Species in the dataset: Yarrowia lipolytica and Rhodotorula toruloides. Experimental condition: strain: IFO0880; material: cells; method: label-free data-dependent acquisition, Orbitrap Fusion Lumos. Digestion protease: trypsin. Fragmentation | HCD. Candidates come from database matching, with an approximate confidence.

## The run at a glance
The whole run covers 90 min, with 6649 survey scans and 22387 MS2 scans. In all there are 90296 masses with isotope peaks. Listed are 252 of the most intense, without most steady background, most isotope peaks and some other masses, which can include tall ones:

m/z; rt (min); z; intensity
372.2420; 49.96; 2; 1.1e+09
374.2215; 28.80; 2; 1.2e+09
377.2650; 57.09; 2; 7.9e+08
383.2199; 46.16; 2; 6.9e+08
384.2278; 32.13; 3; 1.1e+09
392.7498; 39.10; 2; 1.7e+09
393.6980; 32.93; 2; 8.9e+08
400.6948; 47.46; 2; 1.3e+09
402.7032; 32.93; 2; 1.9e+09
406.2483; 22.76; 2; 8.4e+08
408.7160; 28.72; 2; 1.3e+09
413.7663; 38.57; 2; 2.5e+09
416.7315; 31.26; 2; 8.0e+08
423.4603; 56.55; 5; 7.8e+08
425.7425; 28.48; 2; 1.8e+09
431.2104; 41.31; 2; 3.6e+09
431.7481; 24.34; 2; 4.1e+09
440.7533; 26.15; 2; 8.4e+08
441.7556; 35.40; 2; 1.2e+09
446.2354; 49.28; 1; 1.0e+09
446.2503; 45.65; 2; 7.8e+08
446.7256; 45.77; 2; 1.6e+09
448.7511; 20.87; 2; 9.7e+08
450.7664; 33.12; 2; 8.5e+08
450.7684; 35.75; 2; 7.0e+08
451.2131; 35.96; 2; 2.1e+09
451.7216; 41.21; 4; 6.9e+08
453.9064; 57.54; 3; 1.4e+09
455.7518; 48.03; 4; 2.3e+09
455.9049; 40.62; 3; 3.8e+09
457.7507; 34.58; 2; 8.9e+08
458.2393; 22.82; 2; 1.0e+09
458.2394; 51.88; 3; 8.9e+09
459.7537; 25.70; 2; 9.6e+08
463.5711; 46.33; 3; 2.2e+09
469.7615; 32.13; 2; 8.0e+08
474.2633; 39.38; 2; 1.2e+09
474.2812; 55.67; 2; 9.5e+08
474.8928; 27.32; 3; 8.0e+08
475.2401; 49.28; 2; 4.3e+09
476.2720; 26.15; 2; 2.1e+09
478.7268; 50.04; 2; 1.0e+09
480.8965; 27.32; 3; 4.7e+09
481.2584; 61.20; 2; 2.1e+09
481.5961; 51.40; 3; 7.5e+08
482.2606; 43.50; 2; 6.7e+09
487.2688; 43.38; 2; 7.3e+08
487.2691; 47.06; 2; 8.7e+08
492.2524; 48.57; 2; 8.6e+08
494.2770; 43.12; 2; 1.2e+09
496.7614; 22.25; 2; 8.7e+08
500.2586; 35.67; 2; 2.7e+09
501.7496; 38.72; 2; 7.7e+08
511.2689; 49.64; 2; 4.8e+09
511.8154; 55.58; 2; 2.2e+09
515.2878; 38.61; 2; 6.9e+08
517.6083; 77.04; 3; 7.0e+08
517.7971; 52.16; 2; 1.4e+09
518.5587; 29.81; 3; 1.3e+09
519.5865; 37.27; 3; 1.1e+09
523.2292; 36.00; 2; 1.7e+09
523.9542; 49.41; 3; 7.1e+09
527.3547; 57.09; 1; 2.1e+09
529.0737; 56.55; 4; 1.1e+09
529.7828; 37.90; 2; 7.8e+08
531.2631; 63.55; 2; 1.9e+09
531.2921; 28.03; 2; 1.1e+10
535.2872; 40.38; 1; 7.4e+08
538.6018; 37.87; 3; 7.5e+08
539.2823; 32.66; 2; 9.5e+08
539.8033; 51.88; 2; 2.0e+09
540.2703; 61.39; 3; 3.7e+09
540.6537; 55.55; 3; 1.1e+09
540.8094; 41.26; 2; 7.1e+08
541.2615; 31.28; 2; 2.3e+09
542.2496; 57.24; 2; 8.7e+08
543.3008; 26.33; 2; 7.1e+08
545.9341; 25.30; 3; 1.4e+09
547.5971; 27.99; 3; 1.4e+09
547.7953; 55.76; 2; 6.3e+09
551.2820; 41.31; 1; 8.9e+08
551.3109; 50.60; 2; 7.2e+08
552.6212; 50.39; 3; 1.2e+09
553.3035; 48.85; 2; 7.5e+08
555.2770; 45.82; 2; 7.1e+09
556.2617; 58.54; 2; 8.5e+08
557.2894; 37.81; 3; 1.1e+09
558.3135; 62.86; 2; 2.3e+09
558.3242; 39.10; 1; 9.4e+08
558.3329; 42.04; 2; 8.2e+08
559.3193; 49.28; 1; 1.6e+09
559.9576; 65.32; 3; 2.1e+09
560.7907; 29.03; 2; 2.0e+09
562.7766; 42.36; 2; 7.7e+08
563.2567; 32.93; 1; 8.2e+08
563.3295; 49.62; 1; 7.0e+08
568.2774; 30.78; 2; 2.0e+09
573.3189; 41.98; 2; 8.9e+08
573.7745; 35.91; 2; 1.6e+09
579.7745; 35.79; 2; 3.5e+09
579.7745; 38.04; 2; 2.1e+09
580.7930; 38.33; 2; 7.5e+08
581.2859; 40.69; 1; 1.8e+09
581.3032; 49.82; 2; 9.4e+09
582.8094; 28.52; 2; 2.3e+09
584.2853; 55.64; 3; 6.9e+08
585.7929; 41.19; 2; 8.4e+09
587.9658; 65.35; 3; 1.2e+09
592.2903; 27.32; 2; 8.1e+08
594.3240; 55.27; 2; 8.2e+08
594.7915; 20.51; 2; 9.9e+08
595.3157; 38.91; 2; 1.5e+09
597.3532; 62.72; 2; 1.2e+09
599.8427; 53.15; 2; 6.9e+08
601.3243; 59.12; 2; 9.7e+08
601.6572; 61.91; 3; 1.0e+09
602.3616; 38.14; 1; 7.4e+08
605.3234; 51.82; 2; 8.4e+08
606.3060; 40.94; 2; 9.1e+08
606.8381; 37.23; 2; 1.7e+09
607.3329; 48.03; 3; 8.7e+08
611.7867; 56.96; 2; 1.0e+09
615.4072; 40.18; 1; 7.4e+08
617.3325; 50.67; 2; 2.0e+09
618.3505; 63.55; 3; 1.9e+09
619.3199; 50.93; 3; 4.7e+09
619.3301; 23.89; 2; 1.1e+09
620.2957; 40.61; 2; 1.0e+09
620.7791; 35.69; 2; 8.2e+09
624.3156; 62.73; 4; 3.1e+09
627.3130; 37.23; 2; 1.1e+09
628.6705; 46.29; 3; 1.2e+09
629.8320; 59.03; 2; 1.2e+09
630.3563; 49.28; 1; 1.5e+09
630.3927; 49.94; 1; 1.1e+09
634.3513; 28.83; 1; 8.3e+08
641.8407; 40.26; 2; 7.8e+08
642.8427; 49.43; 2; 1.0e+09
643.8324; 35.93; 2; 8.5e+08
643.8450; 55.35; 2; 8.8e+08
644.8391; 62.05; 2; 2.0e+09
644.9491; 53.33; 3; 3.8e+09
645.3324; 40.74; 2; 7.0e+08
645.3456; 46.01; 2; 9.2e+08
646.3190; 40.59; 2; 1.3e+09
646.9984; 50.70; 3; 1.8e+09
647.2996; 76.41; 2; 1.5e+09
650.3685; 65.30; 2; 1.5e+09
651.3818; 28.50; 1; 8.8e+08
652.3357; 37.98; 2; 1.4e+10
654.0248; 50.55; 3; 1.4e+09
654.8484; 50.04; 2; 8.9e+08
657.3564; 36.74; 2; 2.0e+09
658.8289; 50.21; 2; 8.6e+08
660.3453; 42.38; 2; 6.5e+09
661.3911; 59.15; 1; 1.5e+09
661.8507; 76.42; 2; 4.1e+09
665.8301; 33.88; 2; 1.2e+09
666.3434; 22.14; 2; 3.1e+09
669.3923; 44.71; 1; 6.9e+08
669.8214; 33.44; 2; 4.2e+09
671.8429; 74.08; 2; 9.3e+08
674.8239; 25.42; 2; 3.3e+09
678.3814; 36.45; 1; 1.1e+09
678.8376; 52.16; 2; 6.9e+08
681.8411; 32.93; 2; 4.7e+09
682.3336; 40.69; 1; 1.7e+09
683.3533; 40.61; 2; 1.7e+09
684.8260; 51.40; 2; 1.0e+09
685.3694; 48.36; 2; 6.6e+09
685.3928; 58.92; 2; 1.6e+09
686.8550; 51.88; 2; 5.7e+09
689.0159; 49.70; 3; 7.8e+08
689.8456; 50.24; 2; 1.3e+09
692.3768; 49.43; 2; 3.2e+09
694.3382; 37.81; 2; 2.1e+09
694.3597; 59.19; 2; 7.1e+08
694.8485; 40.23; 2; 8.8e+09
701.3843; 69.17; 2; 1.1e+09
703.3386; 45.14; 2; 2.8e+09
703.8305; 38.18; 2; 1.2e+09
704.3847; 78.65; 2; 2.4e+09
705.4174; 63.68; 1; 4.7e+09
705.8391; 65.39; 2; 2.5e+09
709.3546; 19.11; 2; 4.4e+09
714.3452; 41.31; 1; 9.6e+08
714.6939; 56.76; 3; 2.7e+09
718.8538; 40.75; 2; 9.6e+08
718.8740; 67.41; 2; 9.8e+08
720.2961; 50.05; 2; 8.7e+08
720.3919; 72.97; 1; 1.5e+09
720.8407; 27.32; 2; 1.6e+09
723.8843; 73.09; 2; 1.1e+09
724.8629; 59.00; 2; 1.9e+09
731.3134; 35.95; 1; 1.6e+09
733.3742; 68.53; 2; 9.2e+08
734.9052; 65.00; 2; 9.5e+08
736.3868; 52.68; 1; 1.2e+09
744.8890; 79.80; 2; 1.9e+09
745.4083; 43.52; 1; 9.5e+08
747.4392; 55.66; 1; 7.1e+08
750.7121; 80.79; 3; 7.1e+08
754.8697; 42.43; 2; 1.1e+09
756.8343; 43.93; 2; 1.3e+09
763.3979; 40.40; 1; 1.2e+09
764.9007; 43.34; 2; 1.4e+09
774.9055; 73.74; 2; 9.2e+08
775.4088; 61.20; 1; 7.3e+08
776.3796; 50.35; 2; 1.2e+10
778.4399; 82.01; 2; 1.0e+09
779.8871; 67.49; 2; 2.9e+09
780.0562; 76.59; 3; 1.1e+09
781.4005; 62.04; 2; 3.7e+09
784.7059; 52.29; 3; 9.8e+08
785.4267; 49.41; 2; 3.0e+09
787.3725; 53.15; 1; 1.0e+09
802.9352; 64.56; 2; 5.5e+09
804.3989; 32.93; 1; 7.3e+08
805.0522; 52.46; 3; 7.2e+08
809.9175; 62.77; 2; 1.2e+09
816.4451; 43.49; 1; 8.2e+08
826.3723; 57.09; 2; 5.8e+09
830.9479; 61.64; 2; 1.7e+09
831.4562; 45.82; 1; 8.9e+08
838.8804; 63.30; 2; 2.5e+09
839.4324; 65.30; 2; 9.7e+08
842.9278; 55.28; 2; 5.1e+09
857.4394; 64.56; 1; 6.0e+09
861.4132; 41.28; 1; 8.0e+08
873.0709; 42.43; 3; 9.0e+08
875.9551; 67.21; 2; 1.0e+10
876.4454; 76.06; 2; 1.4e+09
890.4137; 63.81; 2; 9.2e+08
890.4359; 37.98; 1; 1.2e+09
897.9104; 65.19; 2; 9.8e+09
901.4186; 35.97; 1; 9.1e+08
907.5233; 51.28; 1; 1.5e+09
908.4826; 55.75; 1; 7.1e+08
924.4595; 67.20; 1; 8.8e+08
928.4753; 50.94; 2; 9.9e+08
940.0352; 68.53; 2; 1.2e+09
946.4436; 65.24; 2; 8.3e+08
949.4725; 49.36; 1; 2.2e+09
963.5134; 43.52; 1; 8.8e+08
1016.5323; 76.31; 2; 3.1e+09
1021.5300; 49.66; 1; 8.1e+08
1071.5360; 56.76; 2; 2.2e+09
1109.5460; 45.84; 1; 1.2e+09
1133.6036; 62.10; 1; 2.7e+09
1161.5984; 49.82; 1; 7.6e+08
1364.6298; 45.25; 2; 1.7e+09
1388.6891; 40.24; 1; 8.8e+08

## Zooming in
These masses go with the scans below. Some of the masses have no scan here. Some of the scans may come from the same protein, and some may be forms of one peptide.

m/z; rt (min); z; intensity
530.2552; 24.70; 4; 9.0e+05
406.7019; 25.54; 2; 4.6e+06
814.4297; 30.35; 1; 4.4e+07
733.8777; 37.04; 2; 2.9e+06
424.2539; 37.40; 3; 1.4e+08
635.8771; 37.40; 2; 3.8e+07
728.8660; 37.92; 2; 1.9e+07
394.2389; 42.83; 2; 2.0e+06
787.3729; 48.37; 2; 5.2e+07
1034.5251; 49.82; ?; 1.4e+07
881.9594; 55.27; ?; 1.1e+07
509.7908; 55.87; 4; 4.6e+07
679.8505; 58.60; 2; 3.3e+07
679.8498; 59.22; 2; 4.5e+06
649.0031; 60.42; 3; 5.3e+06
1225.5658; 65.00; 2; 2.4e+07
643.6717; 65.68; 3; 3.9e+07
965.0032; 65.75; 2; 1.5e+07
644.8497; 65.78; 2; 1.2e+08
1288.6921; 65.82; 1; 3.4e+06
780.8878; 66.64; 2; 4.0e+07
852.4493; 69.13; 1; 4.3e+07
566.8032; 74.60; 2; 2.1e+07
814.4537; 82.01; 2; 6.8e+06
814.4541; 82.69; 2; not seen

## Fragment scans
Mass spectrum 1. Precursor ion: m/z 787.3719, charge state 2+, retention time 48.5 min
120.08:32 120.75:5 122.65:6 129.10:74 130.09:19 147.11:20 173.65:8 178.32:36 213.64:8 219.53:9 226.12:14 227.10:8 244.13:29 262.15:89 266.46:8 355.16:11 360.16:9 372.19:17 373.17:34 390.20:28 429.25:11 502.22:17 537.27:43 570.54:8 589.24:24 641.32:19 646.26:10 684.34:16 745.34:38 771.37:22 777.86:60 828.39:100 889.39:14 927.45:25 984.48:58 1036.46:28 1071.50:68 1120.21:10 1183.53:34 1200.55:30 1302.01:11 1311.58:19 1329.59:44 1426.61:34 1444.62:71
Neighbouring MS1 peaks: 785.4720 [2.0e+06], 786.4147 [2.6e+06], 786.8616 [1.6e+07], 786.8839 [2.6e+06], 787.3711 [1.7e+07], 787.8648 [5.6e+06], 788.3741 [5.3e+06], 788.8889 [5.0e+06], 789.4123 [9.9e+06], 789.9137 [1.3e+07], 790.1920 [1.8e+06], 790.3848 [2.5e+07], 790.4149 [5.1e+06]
Match: KDEESGVGSFFQDK isolated at M+1 (0.90)
Labelled peaks:
| m/z | ion |
|---|---|
| 147.11 | y_1 |
| 390.20 | y_3 |
| 537.27 | y_4 |
| 684.34 | y_5 |
| 771.37 | y_6 |
| 828.39 | y_7 |
| 927.45 | y_8 |
| 984.48 | y_9 |
| 1071.50 | y_10 |
| 1200.55 | y_11 |
| 1329.59 | y_12 |
| 1444.62 | y_13 |
| 244.13 | b_2 |
| 373.17 | b_3 |
| 589.24 | b_5 |
| 646.26 | b_6 |
| 745.34 | b_7 |
| 889.39 | b_9 |
| 1036.46 | b_10 |
| 1183.53 | b_11 |
| 1311.58 | b_12 |
| 1426.61 | b_13 |
| 129.10 | y_1-H2O |
| 130.09 | y_1-NH3 |
| 372.19 | y_3-H2O |
| 226.12 | b_2-H2O |
| 227.10 | b_2-NH3 |
| 355.16 | b_3-H2O |
| 777.86 | p-H2O^2 |
| 120.08 | imm F |

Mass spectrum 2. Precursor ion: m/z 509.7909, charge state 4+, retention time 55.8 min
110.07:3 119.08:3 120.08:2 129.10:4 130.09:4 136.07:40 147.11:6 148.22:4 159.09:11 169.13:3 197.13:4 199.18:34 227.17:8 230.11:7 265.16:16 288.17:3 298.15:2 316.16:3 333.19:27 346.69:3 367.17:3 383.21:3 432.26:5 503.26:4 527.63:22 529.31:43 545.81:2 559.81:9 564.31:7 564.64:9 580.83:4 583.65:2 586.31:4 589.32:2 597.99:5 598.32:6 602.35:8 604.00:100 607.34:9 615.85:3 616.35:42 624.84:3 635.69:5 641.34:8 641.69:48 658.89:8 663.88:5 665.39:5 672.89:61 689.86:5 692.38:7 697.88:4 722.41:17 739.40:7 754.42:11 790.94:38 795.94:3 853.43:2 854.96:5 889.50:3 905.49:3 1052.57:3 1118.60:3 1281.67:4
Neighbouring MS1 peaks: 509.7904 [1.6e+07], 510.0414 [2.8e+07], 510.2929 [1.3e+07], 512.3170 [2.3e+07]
Match: LITQHNVRPTALYPVWK (0.99)
Labelled peaks:
| m/z | ion |
|---|---|
| 147.11 | y_1 |
| 333.19 | y_2 |
| 432.26 | y_3 |
| 529.31 | y_4 |
| 265.16 | y_4^2 |
| 692.38 | y_5 |
| 346.69 | y_5^2 |
| 615.85 | y_10^2 |
| 665.39 | y_11^2 |
| 722.41 | y_12^2 |
| 790.94 | y_13^2 |
| 527.63 | y_13^3 |
| 854.96 | y_14^2 |
| 905.49 | y_15^2 |
| 604.00 | y_15^3 |
| 641.69 | y_16^3 |
| 227.17 | b_2 |
| 580.83 | b_10^2 |
| 616.35 | b_11^2 |
| 672.89 | b_12^2 |
| 754.42 | b_13^2 |
| 129.10 | y_1-H2O |
| 130.09 | y_1-NH3 |
| 316.16 | y_2-NH3 |
| 288.17 | b_5-H2O^2 |
| 607.34 | b_11-H2O^2 |
| 663.88 | b_12-H2O^2 |
| 199.18 | a_2 |
| 169.13 | int. PV-CO |
| 197.13 | int. PV |
| 230.11 | int. TQ |
| 367.17 | int. TQH |
| 383.21 | int. PVW |
| 110.07 | imm H |
| 136.07 | imm Y |
| 159.09 | imm W |

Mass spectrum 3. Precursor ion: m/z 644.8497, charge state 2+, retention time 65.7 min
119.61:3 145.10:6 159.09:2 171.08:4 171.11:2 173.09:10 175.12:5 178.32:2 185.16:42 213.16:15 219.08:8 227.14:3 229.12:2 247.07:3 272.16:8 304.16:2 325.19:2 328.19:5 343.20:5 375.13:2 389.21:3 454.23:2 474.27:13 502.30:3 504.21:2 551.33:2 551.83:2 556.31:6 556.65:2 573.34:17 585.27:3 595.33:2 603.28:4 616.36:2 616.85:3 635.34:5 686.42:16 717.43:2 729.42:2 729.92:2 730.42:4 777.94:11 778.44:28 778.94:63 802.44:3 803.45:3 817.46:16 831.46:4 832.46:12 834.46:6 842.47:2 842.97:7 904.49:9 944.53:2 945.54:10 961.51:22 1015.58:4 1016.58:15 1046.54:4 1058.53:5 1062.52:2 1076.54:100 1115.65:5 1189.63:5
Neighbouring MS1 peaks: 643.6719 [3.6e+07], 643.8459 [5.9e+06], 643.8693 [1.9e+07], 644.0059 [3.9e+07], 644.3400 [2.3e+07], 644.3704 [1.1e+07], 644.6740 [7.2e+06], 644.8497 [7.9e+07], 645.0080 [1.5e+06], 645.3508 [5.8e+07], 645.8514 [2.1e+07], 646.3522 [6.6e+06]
Match: VIDGSMIVGLER (0.99)
Labelled peaks:
| m/z | ion |
|---|---|
| 175.12 | y_1 |
| 304.16 | y_2 |
| 474.27 | y_4 |
| 573.34 | y_5 |
| 686.42 | y_6 |
| 817.46 | y_7 |
| 904.49 | y_8 |
| 961.51 | y_9 |
| 1076.54 | y_10 |
| 1189.63 | y_11 |
| 213.16 | b_2 |
| 328.19 | b_3 |
| 603.28 | b_6 |
| 556.31 | y_5-NH3 |
| 1058.53 | y_10-H2O |
| 454.23 | b_5-H2O |
| 585.27 | b_6-H2O |
| 185.16 | a_2 |
| 171.11 | int. GL |
| 219.08 | int. SM |
| 229.12 | int. ID |

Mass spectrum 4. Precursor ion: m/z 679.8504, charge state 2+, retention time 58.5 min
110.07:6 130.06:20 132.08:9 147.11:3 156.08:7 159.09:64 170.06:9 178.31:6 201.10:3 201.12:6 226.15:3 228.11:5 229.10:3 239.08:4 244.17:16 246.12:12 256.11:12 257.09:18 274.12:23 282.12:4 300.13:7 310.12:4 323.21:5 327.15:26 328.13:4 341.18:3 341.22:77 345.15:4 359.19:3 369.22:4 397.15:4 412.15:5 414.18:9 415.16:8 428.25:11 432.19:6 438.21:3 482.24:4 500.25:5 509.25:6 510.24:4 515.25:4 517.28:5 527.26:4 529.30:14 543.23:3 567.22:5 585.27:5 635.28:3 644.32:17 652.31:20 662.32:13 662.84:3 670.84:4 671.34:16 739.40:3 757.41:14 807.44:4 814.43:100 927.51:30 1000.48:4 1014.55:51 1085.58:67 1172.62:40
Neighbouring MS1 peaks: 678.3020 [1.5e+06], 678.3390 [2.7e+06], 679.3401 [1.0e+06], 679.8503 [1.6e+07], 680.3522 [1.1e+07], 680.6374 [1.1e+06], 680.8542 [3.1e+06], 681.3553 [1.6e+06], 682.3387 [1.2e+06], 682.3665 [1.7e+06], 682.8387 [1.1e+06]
Match: WSASLGLDTSPPK (0.99)
Labelled peaks:
| m/z | ion |
|---|---|
| 147.11 | y_1 |
| 244.17 | y_2 |
| 341.22 | y_3 |
| 428.25 | y_4 |
| 529.30 | y_5 |
| 644.32 | y_6 |
| 757.41 | y_7 |
| 814.43 | y_8 |
| 927.51 | y_9 |
| 1014.55 | y_10 |
| 1085.58 | y_11 |
| 1172.62 | y_12 |
| 274.12 | b_2 |
| 345.15 | b_3 |
| 432.19 | b_4 |
| 226.15 | y_2-H2O |
| 323.21 | y_3-H2O |
| 739.40 | y_7-H2O |
| 256.11 | b_2-H2O |
| 327.15 | b_3-H2O |
| 414.18 | b_4-H2O |
| 527.26 | b_5-H2O |
| 1000.48 | b_10-H2O |
| 246.12 | a_2 |
| 670.84 | p-H2O^2 |
| 671.34 | p-NH3^2 |
| 201.12 | int. SL |
| 359.19 | int. SASL |
| 159.09 | imm W |

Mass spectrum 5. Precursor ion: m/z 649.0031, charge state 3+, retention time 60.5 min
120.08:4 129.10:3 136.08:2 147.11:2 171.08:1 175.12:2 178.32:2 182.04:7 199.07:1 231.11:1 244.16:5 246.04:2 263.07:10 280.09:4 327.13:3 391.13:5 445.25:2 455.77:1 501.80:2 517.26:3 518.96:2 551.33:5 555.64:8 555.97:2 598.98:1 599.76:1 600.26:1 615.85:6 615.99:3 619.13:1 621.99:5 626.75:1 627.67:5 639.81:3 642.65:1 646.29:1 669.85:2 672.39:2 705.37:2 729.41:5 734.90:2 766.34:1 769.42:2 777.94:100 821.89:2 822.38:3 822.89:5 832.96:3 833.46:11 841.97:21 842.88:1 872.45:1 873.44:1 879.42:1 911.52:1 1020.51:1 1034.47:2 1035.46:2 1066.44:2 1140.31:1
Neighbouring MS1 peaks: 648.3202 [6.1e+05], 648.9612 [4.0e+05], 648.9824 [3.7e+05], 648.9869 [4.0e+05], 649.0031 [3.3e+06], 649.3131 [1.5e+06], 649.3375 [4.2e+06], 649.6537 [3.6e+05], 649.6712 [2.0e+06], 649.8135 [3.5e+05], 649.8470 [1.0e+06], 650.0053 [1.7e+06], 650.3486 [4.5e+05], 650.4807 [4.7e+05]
Match: DM(+15.99)QPNLEVIYRPNAIR (0.99)
Labelled peaks:
| m/z | ion |
|---|---|
| 175.12 | y_1 |
| 445.25 | y_7^2 |
| 501.80 | y_8^2 |
| 551.33 | y_9^2 |
| 615.85 | y_10^2 |
| 672.39 | y_11^2 |
| 729.41 | y_12^2 |
| 777.94 | y_13^2 |
| 518.96 | y_13^3 |
| 841.97 | y_14^2 |
| 263.07 | b_2 |
| 391.13 | b_3 |
| 769.42 | y_13-NH3^2 |
| 832.96 | y_14-H2O^2 |
| 833.46 | y_14-NH3^2 |
| 199.07 | b_2-CH4SO |
| 327.13 | b_3-CH4SO |
| 879.42 | b_8-CH4SO |
| 627.67 | p-CH4SO^3 |
| 136.08 | imm Y |

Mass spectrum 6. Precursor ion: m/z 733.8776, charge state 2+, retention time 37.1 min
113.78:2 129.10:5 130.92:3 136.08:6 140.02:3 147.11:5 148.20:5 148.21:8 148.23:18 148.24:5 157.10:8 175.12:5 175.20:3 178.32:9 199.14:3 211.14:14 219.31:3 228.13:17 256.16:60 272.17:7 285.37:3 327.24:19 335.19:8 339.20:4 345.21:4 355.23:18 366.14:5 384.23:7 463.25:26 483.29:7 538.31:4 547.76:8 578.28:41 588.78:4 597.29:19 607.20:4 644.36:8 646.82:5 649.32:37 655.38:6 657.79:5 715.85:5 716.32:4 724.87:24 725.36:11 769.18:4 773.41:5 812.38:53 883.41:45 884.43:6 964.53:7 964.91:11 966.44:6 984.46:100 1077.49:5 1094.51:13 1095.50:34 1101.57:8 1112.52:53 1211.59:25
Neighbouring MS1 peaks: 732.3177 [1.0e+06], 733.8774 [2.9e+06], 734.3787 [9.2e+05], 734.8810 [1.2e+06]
Match: VGVVQTAYAN(+0.98)GASTK (0.99)
Labelled peaks:
| m/z | ion |
|---|---|
| 147.11 | y_1 |
| 335.19 | y_3 |
| 463.25 | y_5 |
| 578.28 | y_6 |
| 649.32 | y_7 |
| 812.38 | y_8 |
| 883.41 | y_9 |
| 984.46 | y_10 |
| 1112.52 | y_11 |
| 1211.59 | y_12 |
| 157.10 | b_2 |
| 256.16 | b_3 |
| 355.23 | b_4 |
| 483.29 | b_5 |
| 655.38 | b_7 |
| 1094.51 | y_11-H2O |
| 1095.50 | y_11-NH3 |
| 547.76 | y_11-H2O^2 |
| 597.29 | y_12-H2O^2 |
| 646.82 | y_13-H2O^2 |
| 129.10 | a_2 |
| 327.24 | a_4 |
| 724.87 | p-H2O^2 |
| 725.36 | p-NH3^2 |
| 228.13 | int. VQ |
| 136.08 | imm Y |

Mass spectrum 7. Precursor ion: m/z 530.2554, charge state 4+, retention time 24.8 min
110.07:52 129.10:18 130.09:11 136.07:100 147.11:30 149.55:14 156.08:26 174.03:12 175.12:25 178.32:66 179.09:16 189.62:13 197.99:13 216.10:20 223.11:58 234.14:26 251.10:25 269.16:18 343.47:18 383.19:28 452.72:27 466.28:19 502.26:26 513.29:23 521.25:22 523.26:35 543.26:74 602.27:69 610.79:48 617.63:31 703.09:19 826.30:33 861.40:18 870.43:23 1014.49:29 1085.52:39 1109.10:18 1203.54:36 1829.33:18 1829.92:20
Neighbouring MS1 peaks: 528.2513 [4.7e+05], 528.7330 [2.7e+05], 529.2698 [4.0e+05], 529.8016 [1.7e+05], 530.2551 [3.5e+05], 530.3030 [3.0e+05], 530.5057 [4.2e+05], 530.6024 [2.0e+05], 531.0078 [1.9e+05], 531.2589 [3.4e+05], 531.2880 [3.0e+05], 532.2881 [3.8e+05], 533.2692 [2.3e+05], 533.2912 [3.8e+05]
Match: unknown

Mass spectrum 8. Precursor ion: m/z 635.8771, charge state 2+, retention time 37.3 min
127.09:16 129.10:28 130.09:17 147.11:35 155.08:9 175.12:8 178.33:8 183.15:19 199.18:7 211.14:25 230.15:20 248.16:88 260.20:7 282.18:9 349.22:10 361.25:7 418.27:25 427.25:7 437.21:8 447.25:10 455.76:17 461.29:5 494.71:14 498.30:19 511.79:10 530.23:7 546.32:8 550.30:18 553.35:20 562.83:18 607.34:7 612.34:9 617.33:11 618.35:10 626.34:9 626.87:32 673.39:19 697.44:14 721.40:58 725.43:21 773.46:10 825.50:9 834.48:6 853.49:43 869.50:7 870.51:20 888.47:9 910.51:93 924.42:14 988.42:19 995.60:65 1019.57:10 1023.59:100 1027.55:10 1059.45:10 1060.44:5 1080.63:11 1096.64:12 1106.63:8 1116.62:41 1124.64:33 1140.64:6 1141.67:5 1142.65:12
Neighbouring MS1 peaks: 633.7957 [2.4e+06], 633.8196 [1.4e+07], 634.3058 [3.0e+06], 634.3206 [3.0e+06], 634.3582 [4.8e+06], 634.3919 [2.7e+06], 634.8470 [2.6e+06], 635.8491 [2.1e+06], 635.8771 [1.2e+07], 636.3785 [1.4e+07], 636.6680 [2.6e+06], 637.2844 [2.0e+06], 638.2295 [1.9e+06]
Match: ILRDNIQGITK (0.99)
Labelled peaks:
| m/z | ion |
|---|---|
| 147.11 | y_1 |
| 248.16 | y_2 |
| 361.25 | y_3 |
| 418.27 | y_4 |
| 546.32 | y_5 |
| 773.46 | y_7 |
| 888.47 | y_8 |
| 498.30 | b_4 |
| 612.34 | b_5 |
| 725.43 | b_6 |
| 853.49 | b_7 |
| 427.25 | b_7^2 |
| 910.51 | b_8 |
| 455.76 | b_8^2 |
| 1023.59 | b_9 |
| 1124.64 | b_10 |
| 562.83 | b_10^2 |
| 129.10 | y_1-H2O |
| 130.09 | y_1-NH3 |
| 230.15 | y_2-H2O |
| 1027.55 | y_9-NH3 |
| 1140.64 | y_10-NH3 |
| 447.25 | b_8-NH3^2 |
| 1106.63 | b_10-H2O |
| 199.18 | a_2 |
| 697.44 | a_6 |
| 825.50 | a_7 |
| 995.60 | a_9 |
| 1096.64 | a_10 |
| 626.87 | p-H2O^2 |

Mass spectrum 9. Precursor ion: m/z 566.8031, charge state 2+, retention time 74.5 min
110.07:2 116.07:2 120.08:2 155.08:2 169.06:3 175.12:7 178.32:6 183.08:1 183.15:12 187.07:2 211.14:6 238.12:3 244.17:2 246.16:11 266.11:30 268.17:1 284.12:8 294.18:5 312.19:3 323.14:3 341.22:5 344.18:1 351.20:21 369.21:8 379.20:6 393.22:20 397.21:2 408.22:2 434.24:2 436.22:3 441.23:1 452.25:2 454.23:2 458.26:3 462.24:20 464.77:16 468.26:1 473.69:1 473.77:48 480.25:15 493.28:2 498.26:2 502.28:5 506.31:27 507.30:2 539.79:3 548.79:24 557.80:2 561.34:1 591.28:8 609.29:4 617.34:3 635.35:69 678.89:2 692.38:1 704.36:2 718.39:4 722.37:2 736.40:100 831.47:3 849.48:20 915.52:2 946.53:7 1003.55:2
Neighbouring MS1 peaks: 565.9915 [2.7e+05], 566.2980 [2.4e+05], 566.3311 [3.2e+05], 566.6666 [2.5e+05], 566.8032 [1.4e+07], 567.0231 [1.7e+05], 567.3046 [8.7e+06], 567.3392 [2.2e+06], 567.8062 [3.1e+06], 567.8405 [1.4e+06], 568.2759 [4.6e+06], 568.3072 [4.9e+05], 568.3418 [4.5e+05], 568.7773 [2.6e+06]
Match: EGPLTELFAR (0.99)
Labelled peaks:
| m/z | ion |
|---|---|
| 175.12 | y_1 |
| 246.16 | y_2 |
| 393.22 | y_3 |
| 506.31 | y_4 |
| 635.35 | y_5 |
| 736.40 | y_6 |
| 849.48 | y_7 |
| 946.53 | y_8 |
| 473.77 | y_8^2 |
| 1003.55 | y_9 |
| 502.28 | y_9^2 |
| 187.07 | b_2 |
| 284.12 | b_3 |
| 397.21 | b_4 |
| 498.26 | b_5 |
| 617.34 | y_5-H2O |
| 718.39 | y_6-H2O |
| 831.47 | y_7-H2O |
| 464.77 | y_8-H2O^2 |
| 493.28 | y_9-H2O^2 |
| 169.06 | b_2-H2O |
| 266.11 | b_3-H2O |
| 379.20 | b_4-H2O |
| 480.25 | b_5-H2O |
| 609.29 | b_6-H2O |
| 722.37 | b_7-H2O |
| 369.21 | a_4 |
| 557.80 | p-H2O^2 |
| 155.08 | int. GP |
| 183.15 | int. PL-CO |
| 211.14 | int. PL |
| 268.17 | int. GPL |
| 294.18 | int. PLT-H2O |
| 312.19 | int. PLT |
| 344.18 | int. LTE |
| 441.23 | int. PLTE |
| 120.08 | imm F |

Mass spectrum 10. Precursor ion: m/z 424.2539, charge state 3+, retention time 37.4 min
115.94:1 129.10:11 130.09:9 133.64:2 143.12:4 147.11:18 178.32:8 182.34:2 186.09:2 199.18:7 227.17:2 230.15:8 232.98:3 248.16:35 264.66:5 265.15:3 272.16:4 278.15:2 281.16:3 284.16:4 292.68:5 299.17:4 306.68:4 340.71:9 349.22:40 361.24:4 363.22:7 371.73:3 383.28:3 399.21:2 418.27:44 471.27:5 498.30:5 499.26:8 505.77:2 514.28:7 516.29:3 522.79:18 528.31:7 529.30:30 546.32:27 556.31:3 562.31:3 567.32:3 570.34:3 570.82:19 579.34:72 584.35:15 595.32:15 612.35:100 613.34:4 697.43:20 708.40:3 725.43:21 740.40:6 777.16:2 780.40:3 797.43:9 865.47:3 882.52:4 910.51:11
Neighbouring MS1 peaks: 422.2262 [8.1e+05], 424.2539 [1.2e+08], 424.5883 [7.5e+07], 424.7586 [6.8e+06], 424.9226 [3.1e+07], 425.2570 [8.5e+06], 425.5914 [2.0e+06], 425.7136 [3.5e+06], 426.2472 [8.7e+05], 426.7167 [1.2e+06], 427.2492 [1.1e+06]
Same neutral mass as scan 8, in a different charge state and at about the same time. Shared peaks include scan 8's b_5, b_6, b_8, y_1, y_2, y_3, y_4 and y_5.
Match: ILRDNIQGITK (0.99)
Labelled peaks:
| m/z | ion |
|---|---|
| 147.11 | y_1 |
| 248.16 | y_2 |
| 361.24 | y_3 |
| 418.27 | y_4 |
| 546.32 | y_5 |
| 522.79 | y_9^2 |
| 579.34 | y_10^2 |
| 227.17 | b_2 |
| 383.28 | b_3 |
| 498.30 | b_4 |
| 612.35 | b_5 |
| 306.68 | b_5^2 |
| 725.43 | b_6 |
| 363.22 | b_6^2 |
| 910.51 | b_8 |
| 129.10 | y_1-H2O |
| 130.09 | y_1-NH3 |
| 230.15 | y_2-H2O |
| 528.31 | y_5-H2O |
| 529.30 | y_5-NH3 |
| 264.66 | y_5-H2O^2 |
| 265.15 | y_5-NH3^2 |
| 514.28 | y_9-NH3^2 |
| 570.82 | y_10-NH3^2 |
| 595.32 | b_5-NH3 |
| 708.40 | b_6-NH3 |
| 199.18 | a_2 |
| 584.35 | a_5 |
| 697.43 | a_6 |
| 882.52 | a_8 |
| 186.09 | int. QG |
| 272.16 | int. GIT |
| 299.17 | int. IQG |
| 499.26 | int. LRDN |

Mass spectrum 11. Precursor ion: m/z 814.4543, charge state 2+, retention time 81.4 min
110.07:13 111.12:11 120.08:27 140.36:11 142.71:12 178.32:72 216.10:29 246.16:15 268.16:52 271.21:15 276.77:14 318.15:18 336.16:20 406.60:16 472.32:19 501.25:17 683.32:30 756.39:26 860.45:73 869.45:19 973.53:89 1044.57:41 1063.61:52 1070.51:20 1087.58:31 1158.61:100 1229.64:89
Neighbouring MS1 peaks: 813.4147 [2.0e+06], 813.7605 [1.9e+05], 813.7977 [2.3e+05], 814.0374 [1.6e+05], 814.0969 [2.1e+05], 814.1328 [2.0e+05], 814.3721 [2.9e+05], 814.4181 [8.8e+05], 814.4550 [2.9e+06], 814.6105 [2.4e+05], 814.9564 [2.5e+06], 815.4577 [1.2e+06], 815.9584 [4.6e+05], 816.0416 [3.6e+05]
Match: ATLLANALSDDALIAR (0.90)
Labelled peaks:
| m/z | ion |
|---|---|
| 246.16 | y_2 |
| 472.32 | y_4 |
| 860.45 | y_8 |
| 973.53 | y_9 |
| 1044.57 | y_10 |
| 1158.61 | y_11 |
| 1229.64 | y_12 |
| 756.39 | y_7-NH3 |
| 268.16 | b_3-H2O |

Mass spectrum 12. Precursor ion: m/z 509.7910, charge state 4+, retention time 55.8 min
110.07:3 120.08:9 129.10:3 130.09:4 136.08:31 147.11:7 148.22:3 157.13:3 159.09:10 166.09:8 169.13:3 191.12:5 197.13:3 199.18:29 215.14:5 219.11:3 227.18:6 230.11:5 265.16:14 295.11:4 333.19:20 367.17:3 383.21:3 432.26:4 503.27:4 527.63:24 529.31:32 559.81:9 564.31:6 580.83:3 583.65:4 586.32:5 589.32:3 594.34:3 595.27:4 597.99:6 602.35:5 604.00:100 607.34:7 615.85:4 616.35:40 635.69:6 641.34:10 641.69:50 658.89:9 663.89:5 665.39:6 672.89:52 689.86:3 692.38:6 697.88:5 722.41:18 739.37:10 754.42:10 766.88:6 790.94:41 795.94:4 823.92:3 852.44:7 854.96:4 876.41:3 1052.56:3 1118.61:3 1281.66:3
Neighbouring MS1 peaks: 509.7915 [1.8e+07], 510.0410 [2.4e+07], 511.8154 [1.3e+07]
Same precursor as scan 2 and at about the same time. The peaks in common include that scan's y_10^2, y_11^2, y_12^2, y_13^2, y_13^3, y_14^2, y_15^3 and y_16^3.
Match: LITQHNVRPTALYPVWK (0.99)
Labelled peaks:
| m/z | ion |
|---|---|
| 147.11 | y_1 |
| 333.19 | y_2 |
| 432.26 | y_3 |
| 529.31 | y_4 |
| 265.16 | y_4^2 |
| 692.38 | y_5 |
| 615.85 | y_10^2 |
| 665.39 | y_11^2 |
| 722.41 | y_12^2 |
| 790.94 | y_13^2 |
| 527.63 | y_13^3 |
| 854.96 | y_14^2 |
| 604.00 | y_15^3 |
| 641.69 | y_16^3 |
| 227.18 | b_2 |
| 580.83 | b_10^2 |
| 616.35 | b_11^2 |
| 672.89 | b_12^2 |
| 754.42 | b_13^2 |
| 129.10 | y_1-H2O |
| 130.09 | y_1-NH3 |
| 663.89 | b_12-H2O^2 |
| 199.18 | a_2 |
| 169.13 | int. PV-CO |
| 197.13 | int. PV |
| 215.14 | int. IT |
| 230.11 | int. TQ |
| 367.17 | int. TQH |
| 383.21 | int. PVW |
| 110.07 | imm H |
| 136.08 | imm Y |
| 159.09 | imm W |

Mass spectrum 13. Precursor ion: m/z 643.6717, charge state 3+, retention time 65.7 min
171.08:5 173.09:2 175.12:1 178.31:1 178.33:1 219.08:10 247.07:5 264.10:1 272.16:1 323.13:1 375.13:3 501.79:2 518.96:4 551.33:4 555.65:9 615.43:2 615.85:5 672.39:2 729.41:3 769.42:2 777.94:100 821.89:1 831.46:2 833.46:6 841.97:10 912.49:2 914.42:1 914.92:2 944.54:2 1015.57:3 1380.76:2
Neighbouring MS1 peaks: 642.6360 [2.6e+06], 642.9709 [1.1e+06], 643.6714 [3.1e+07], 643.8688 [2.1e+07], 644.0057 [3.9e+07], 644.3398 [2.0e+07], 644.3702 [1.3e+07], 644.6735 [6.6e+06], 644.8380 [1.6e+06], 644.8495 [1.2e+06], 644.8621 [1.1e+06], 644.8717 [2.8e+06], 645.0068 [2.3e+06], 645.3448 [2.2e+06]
Compared with scan 5, the neutral mass is about 15.99 Da lighter. Recurring here: that scan's y_8^2, y_9^2, y_10^2, y_11^2, y_12^2, y_13^2, y_13^3 and y_14^2. Moved by the same mass: scan 5's b_2 to 247.07, b_3 to 375.13.
Match: DMQPNLEVIYRPNAIR (0.99)
Labelled peaks:
| m/z | ion |
|---|---|
| 175.12 | y_1 |
| 501.79 | y_8^2 |
| 551.33 | y_9^2 |
| 615.85 | y_10^2 |
| 672.39 | y_11^2 |
| 729.41 | y_12^2 |
| 777.94 | y_13^2 |
| 518.96 | y_13^3 |
| 841.97 | y_14^2 |
| 247.07 | b_2 |
| 375.13 | b_3 |
| 769.42 | y_13-NH3^2 |
| 833.46 | y_14-NH3^2 |
| 219.08 | a_2 |

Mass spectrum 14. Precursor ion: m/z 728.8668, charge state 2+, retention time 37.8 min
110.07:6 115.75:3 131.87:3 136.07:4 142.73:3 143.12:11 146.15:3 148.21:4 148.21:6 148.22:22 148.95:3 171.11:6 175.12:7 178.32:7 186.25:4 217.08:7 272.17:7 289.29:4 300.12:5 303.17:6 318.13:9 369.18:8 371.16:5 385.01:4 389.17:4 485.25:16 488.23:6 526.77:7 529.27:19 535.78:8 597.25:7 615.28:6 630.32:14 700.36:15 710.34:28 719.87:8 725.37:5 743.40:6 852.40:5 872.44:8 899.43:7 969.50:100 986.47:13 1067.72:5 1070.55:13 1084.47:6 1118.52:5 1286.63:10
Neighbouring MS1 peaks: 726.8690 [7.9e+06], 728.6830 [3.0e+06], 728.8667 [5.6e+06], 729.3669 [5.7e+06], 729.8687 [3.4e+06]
Match: AVSETPELTPEQR (0.99)
Labelled peaks:
| m/z | ion |
|---|---|
| 175.12 | y_1 |
| 303.17 | y_2 |
| 529.27 | y_4 |
| 630.32 | y_5 |
| 743.40 | y_6 |
| 872.44 | y_7 |
| 969.50 | y_8 |
| 485.25 | y_8^2 |
| 1070.55 | y_9 |
| 535.78 | y_9^2 |
| 1286.63 | y_11 |
| 171.11 | b_2 |
| 488.23 | b_5 |
| 526.77 | y_9-H2O^2 |
| 369.18 | b_4-H2O |
| 143.12 | a_2 |
| 719.87 | p-H2O^2 |
| 217.08 | int. SE |
| 300.12 | int. SET-H2O |
| 318.13 | int. SET |

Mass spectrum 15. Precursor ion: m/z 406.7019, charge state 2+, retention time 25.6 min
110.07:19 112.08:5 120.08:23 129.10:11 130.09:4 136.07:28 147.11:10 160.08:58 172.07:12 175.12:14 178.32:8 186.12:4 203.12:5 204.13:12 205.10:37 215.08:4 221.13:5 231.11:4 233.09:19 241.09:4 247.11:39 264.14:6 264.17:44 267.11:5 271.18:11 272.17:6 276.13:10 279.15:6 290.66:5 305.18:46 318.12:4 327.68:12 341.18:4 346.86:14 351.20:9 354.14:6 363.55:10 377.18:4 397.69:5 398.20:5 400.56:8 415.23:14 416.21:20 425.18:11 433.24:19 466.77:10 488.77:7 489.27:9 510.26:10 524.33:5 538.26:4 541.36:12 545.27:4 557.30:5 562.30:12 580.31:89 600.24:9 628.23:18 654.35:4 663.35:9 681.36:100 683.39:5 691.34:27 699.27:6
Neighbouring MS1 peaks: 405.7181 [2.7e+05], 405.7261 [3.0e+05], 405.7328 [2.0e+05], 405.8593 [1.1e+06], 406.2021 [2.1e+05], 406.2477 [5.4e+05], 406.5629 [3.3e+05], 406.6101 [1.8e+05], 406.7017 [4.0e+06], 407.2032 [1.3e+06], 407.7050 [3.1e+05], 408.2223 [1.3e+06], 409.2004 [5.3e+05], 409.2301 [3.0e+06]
Match: MTFQTGK (0.99)
Labelled peaks:
| m/z | ion |
|---|---|
| 147.11 | y_1 |
| 204.13 | y_2 |
| 305.18 | y_3 |
| 433.24 | y_4 |
| 580.31 | y_5 |
| 290.66 | y_5^2 |
| 681.36 | y_6 |
| 341.18 | y_6^2 |
| 233.09 | b_2 |
| 129.10 | y_1-H2O |
| 130.09 | y_1-NH3 |
| 186.12 | y_2-H2O |
| 415.23 | y_4-H2O |
| 416.21 | y_4-NH3 |
| 562.30 | y_5-H2O |
| 663.35 | y_6-H2O |
| 215.08 | b_2-H2O |
| 205.10 | a_2 |
| 397.69 | p-H2O^2 |
| 276.13 | int. FQ |
| 377.18 | int. TFQ |
| 120.08 | imm F |

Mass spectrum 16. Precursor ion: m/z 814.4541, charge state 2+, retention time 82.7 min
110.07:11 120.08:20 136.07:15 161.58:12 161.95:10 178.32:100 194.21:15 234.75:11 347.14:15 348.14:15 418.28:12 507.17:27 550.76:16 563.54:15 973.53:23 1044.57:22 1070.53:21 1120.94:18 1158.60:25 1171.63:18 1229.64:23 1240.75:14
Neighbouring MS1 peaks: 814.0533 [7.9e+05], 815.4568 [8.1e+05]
The same precursor as scan 11. Recurring here: scan 11's y_9, y_10, y_11 and y_12.
Match: ATLLANALSDDALIAR (0.90)
Labelled peaks:
| m/z | ion |
|---|---|
| 973.53 | y_9 |
| 1044.57 | y_10 |
| 1158.60 | y_11 |
| 1229.64 | y_12 |

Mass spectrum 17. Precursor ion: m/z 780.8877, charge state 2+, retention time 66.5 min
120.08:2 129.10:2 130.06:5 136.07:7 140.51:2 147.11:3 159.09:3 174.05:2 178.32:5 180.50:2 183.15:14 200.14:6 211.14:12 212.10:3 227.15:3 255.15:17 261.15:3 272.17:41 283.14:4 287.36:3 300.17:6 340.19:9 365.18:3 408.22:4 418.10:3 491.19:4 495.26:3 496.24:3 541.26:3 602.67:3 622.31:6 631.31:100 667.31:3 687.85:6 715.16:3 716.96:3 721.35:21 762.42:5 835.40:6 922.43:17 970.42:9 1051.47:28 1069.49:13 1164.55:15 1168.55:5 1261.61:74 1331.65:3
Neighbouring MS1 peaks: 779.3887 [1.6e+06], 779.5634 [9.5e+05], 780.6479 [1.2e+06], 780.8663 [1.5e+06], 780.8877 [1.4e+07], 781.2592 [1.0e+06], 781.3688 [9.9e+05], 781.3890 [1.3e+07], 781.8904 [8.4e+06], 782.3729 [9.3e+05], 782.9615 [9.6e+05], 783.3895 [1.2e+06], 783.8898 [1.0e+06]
Match: WLPLESNPESFNK (0.99)
Labelled peaks:
| m/z | ion |
|---|---|
| 147.11 | y_1 |
| 261.15 | y_2 |
| 408.22 | y_3 |
| 495.26 | y_4 |
| 721.35 | y_6 |
| 835.40 | y_7 |
| 922.43 | y_8 |
| 1051.47 | y_9 |
| 1164.55 | y_10 |
| 1261.61 | y_11 |
| 631.31 | y_11^2 |
| 687.85 | y_12^2 |
| 300.17 | b_2 |
| 129.10 | y_1-H2O |
| 622.31 | y_11-H2O^2 |
| 272.17 | a_2 |
| 183.15 | int. LP-CO |
| 211.14 | int. LP |
| 212.10 | int. NP |
| 340.19 | int. PLE |
| 541.26 | int. PLESN |
| 120.08 | imm F |
| 159.09 | imm W |

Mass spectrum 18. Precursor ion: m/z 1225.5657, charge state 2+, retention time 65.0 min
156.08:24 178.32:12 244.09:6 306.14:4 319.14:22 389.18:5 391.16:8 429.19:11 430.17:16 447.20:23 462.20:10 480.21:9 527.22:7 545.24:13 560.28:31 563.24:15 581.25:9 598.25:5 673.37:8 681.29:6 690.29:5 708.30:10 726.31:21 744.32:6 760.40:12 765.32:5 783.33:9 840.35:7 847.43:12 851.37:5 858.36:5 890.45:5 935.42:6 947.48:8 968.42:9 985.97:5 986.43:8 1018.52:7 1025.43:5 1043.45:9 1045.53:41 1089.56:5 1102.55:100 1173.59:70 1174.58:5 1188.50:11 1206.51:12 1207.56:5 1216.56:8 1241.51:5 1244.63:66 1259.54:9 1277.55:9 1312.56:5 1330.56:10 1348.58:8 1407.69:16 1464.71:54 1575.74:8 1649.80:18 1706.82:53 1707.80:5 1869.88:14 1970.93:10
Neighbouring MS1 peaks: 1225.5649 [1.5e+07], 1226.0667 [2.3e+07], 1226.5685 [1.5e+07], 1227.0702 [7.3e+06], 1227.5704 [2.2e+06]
Match: SSSFATYGGQGYAAGPTSSIIQYH (0.99)
Labelled peaks:
| m/z | ion |
|---|---|
| 156.08 | y_1 |
| 319.14 | y_2 |
| 447.20 | y_3 |
| 560.28 | y_4 |
| 673.37 | y_5 |
| 760.40 | y_6 |
| 847.43 | y_7 |
| 1045.53 | y_9 |
| 1102.55 | y_10 |
| 1173.59 | y_11 |
| 1244.63 | y_12 |
| 1407.69 | y_13 |
| 1464.71 | y_14 |
| 1649.80 | y_16 |
| 1706.82 | y_17 |
| 1869.88 | y_18 |
| 1970.93 | y_19 |
| 985.97 | y_19^2 |
| 480.21 | b_5 |
| 581.25 | b_6 |
| 744.32 | b_7 |
| 858.36 | b_9 |
| 986.43 | b_10 |
| 1043.45 | b_11 |
| 1206.51 | b_12 |
| 1277.55 | b_13 |
| 1348.58 | b_14 |
| 429.19 | y_3-H2O |
| 430.17 | y_3-NH3 |
| 1575.74 | y_15-NH3 |
| 244.09 | b_3-H2O |
| 391.16 | b_4-H2O |
| 462.20 | b_5-H2O |
| 563.24 | b_6-H2O |
| 726.31 | b_7-H2O |
| 783.33 | b_8-H2O |
| 840.35 | b_9-H2O |
| 968.42 | b_10-H2O |
| 1025.43 | b_11-H2O |
| 1188.50 | b_12-H2O |
| 1259.54 | b_13-H2O |
| 1330.56 | b_14-H2O |
| 1216.56 | p-H2O^2 |
| 306.14 | int. SFA |

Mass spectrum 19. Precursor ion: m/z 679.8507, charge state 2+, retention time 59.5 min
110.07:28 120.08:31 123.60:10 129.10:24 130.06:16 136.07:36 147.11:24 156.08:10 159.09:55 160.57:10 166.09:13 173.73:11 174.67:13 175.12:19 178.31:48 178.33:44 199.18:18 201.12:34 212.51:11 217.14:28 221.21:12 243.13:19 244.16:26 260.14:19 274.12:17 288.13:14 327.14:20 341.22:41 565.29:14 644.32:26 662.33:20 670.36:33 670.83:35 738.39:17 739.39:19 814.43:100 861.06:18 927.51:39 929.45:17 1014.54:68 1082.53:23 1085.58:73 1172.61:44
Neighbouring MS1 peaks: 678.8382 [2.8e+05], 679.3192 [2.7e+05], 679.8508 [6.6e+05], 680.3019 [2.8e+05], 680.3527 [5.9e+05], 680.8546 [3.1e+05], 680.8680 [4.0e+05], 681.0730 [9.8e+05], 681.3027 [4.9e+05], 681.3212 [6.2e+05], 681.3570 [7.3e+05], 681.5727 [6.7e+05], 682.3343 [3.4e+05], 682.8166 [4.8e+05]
Same precursor as scan 4. Recurring here: that scan's y_2, y_3, y_6, y_8, y_9, y_10, y_11 and y_12.
Match: WSASLGLDTSPPK (0.99)
Labelled peaks:
| m/z | ion |
|---|---|
| 147.11 | y_1 |
| 244.16 | y_2 |
| 341.22 | y_3 |
| 644.32 | y_6 |
| 814.43 | y_8 |
| 927.51 | y_9 |
| 1014.54 | y_10 |
| 1085.58 | y_11 |
| 1172.61 | y_12 |
| 274.12 | b_2 |
| 129.10 | y_1-H2O |
| 739.39 | y_7-H2O |
| 327.14 | b_3-H2O |
| 201.12 | int. SL |
| 159.09 | imm W |

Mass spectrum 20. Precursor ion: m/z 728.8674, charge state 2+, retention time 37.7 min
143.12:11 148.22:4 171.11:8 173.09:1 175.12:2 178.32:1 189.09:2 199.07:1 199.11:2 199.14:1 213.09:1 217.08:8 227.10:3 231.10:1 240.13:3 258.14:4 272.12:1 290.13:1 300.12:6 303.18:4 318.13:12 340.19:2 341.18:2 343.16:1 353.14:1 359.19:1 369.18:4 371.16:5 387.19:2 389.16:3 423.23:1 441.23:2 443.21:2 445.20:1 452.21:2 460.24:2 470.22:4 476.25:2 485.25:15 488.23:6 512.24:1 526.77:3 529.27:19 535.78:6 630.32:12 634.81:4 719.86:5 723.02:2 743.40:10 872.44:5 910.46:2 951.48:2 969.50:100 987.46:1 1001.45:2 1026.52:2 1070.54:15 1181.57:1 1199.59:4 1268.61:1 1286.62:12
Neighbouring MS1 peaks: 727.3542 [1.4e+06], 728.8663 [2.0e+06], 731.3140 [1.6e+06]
The same precursor as scan 14 and at about the same time. Shared peaks include scan 14's y_5, y_6, y_7, y_8, y_8^2, y_9, y_9^2 and y_11.
Match: AVSETPELTPEQR (0.99)
Labelled peaks:
| m/z | ion |
|---|---|
| 175.12 | y_1 |
| 303.18 | y_2 |
| 529.27 | y_4 |
| 630.32 | y_5 |
| 743.40 | y_6 |
| 872.44 | y_7 |
| 969.50 | y_8 |
| 485.25 | y_8^2 |
| 1070.54 | y_9 |
| 535.78 | y_9^2 |
| 1199.59 | y_10 |
| 1286.62 | y_11 |
| 171.11 | b_2 |
| 258.14 | b_3 |
| 387.19 | b_4 |
| 488.23 | b_5 |
| 512.24 | y_4-NH3 |
| 951.48 | y_8-H2O |
| 476.25 | y_8-H2O^2 |
| 526.77 | y_9-H2O^2 |
| 1181.57 | y_10-H2O |
| 1268.61 | y_11-H2O |
| 634.81 | y_11-H2O^2 |
| 240.13 | b_3-H2O |
| 369.18 | b_4-H2O |
| 470.22 | b_5-H2O |
| 910.46 | b_9-H2O |
| 143.12 | a_2 |
| 359.19 | a_4 |
| 460.24 | a_5 |
| 719.86 | p-H2O^2 |
| 189.09 | int. SE-CO |
| 199.07 | int. SE-H2O |
| 199.11 | int. TP |
| 213.09 | int. ET-H2O |
| 217.08 | int. SE |
| 227.10 | int. PE |
| 231.10 | int. ET |
| 300.12 | int. SET-H2O |
| 318.13 | int. SET |
| 340.19 | int. PEL |
| 441.23 | int. TPEL |

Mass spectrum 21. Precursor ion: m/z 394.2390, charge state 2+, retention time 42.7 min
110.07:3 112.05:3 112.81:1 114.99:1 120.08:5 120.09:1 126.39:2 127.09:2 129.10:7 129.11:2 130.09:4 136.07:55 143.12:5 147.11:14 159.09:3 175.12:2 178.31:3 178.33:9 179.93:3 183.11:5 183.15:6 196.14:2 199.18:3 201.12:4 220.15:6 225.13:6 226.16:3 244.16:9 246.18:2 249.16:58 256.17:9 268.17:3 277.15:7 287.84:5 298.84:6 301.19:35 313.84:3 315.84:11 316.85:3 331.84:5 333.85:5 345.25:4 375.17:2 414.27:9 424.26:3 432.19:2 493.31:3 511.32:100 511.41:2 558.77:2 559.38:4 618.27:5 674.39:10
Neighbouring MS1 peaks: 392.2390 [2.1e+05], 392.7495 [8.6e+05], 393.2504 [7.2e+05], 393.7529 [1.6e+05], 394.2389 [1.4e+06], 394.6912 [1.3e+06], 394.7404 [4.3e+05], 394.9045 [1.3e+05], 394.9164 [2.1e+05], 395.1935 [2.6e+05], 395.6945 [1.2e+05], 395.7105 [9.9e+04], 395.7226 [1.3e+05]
Match: LYPLGPK (0.99)
Labelled peaks:
| m/z | ion |
|---|---|
| 147.11 | y_1 |
| 244.16 | y_2 |
| 301.19 | y_3 |
| 414.27 | y_4 |
| 511.32 | y_5 |
| 256.17 | y_5^2 |
| 674.39 | y_6 |
| 277.15 | b_2 |
| 129.10 | y_1-H2O |
| 130.09 | y_1-NH3 |
| 226.16 | y_2-H2O |
| 249.16 | a_2 |
| 268.17 | int. PLG |
| 136.07 | imm Y |

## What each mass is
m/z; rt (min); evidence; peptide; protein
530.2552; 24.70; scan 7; unlabelled; -
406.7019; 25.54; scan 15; MTFQTGK; Coatomer subunit gamma (A0A0K3CEE4)
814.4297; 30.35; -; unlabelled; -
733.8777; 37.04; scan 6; VGVVQTAYAN(+0.98)GASTK; Phosphoacetylglucosamine mutase (A0A2T0AD76)
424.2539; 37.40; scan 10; ILRDNIQGITK; Histone H4 (A0A511KE98)
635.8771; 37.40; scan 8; ILRDNIQGITK; Histone H4 (A0A511KE98)
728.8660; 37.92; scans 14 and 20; AVSETPELTPEQR; 5-demethoxyubiquinone hydroxylase, mitochondrial (A0A0K3CIW6)
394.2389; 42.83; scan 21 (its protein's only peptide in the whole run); LYPLGPK; a variant or close relative of NAD(P)H-hydrate epimerase (A0A511K9I0) (rests on one peptide)
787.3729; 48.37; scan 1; KDEESGVGSFFQDK isolated at M+1; Coatomer subunit gamma (A0A0K3CEE4)
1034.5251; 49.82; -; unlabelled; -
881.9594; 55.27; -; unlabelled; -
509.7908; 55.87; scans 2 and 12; LITQHNVRPTALYPVWK; 5-demethoxyubiquinone hydroxylase, mitochondrial (A0A0K3CIW6)
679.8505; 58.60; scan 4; WSASLGLDTSPPK; Ubiquitin carboxyl-terminal hydrolase (A0A0K3C3L1)
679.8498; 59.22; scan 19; WSASLGLDTSPPK; Ubiquitin carboxyl-terminal hydrolase (A0A0K3C3L1)
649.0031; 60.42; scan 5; DM(+15.99)QPNLEVIYRPNAIR; Coatomer subunit gamma (A0A0K3CEE4)
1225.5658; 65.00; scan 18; SSSFATYGGQGYAAGPTSSIIQYH; Coatomer subunit gamma (A0A0K3CEE4)
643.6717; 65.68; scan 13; DMQPNLEVIYRPNAIR; Coatomer subunit gamma (A0A0K3CEE4)
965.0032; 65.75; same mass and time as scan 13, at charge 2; DMQPNLEVIYRPNAIR; Coatomer subunit gamma (A0A0K3CEE4)
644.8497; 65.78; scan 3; VIDGSMIVGLER; Coatomer subunit gamma (A0A0K3CEE4)
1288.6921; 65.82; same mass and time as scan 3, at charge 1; VIDGSMIVGLER; Coatomer subunit gamma (A0A0K3CEE4)
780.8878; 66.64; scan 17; WLPLESNPESFNK; Ubiquitin carboxyl-terminal hydrolase (A0A0K3C3L1)
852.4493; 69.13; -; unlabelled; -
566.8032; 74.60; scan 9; EGPLTELFAR; Ubiquitin carboxyl-terminal hydrolase (A0A0K3C3L1)
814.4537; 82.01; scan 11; ATLLANALSDDALIAR; Phosphoacetylglucosamine mutase (A0A2T0AD76)
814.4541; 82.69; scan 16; ATLLANALSDDALIAR; Phosphoacetylglucosamine mutase (A0A2T0AD76)

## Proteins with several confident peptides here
- Scans 1, 3, 5, 13, 15 and 18: 5 peptides of Coatomer subunit gamma (FGENESH: predicted gene_5.326, A0A0K3CEE4). These scans cover residues 6-19, 107-122, 127-138, 185-208 and 880-886 of its 910 residues.
- Scans 2, 12, 14 and 20: 2 peptides of 5-demethoxyubiquinone hydroxylase, mitochondrial (FGENESH: predicted gene_8.303, A0A0K3CIW6). These scans cover residues 72-84 and 141-157 of its 260 residues.
- Scans 4, 9, 17 and 19: 3 peptides of Ubiquitin carboxyl-terminal hydrolase (FGENESH: predicted gene_1.40, A0A0K3C3L1). These scans cover residues 6-31 and 117-126 of its 233 residues.
- Scans 6, 11 and 16: 2 peptides of Phosphoacetylglucosamine mutase (AAT19DRAFT_12965, A0A2T0AD76). These scans cover residues 94-109 and 328-342 of its 547 residues.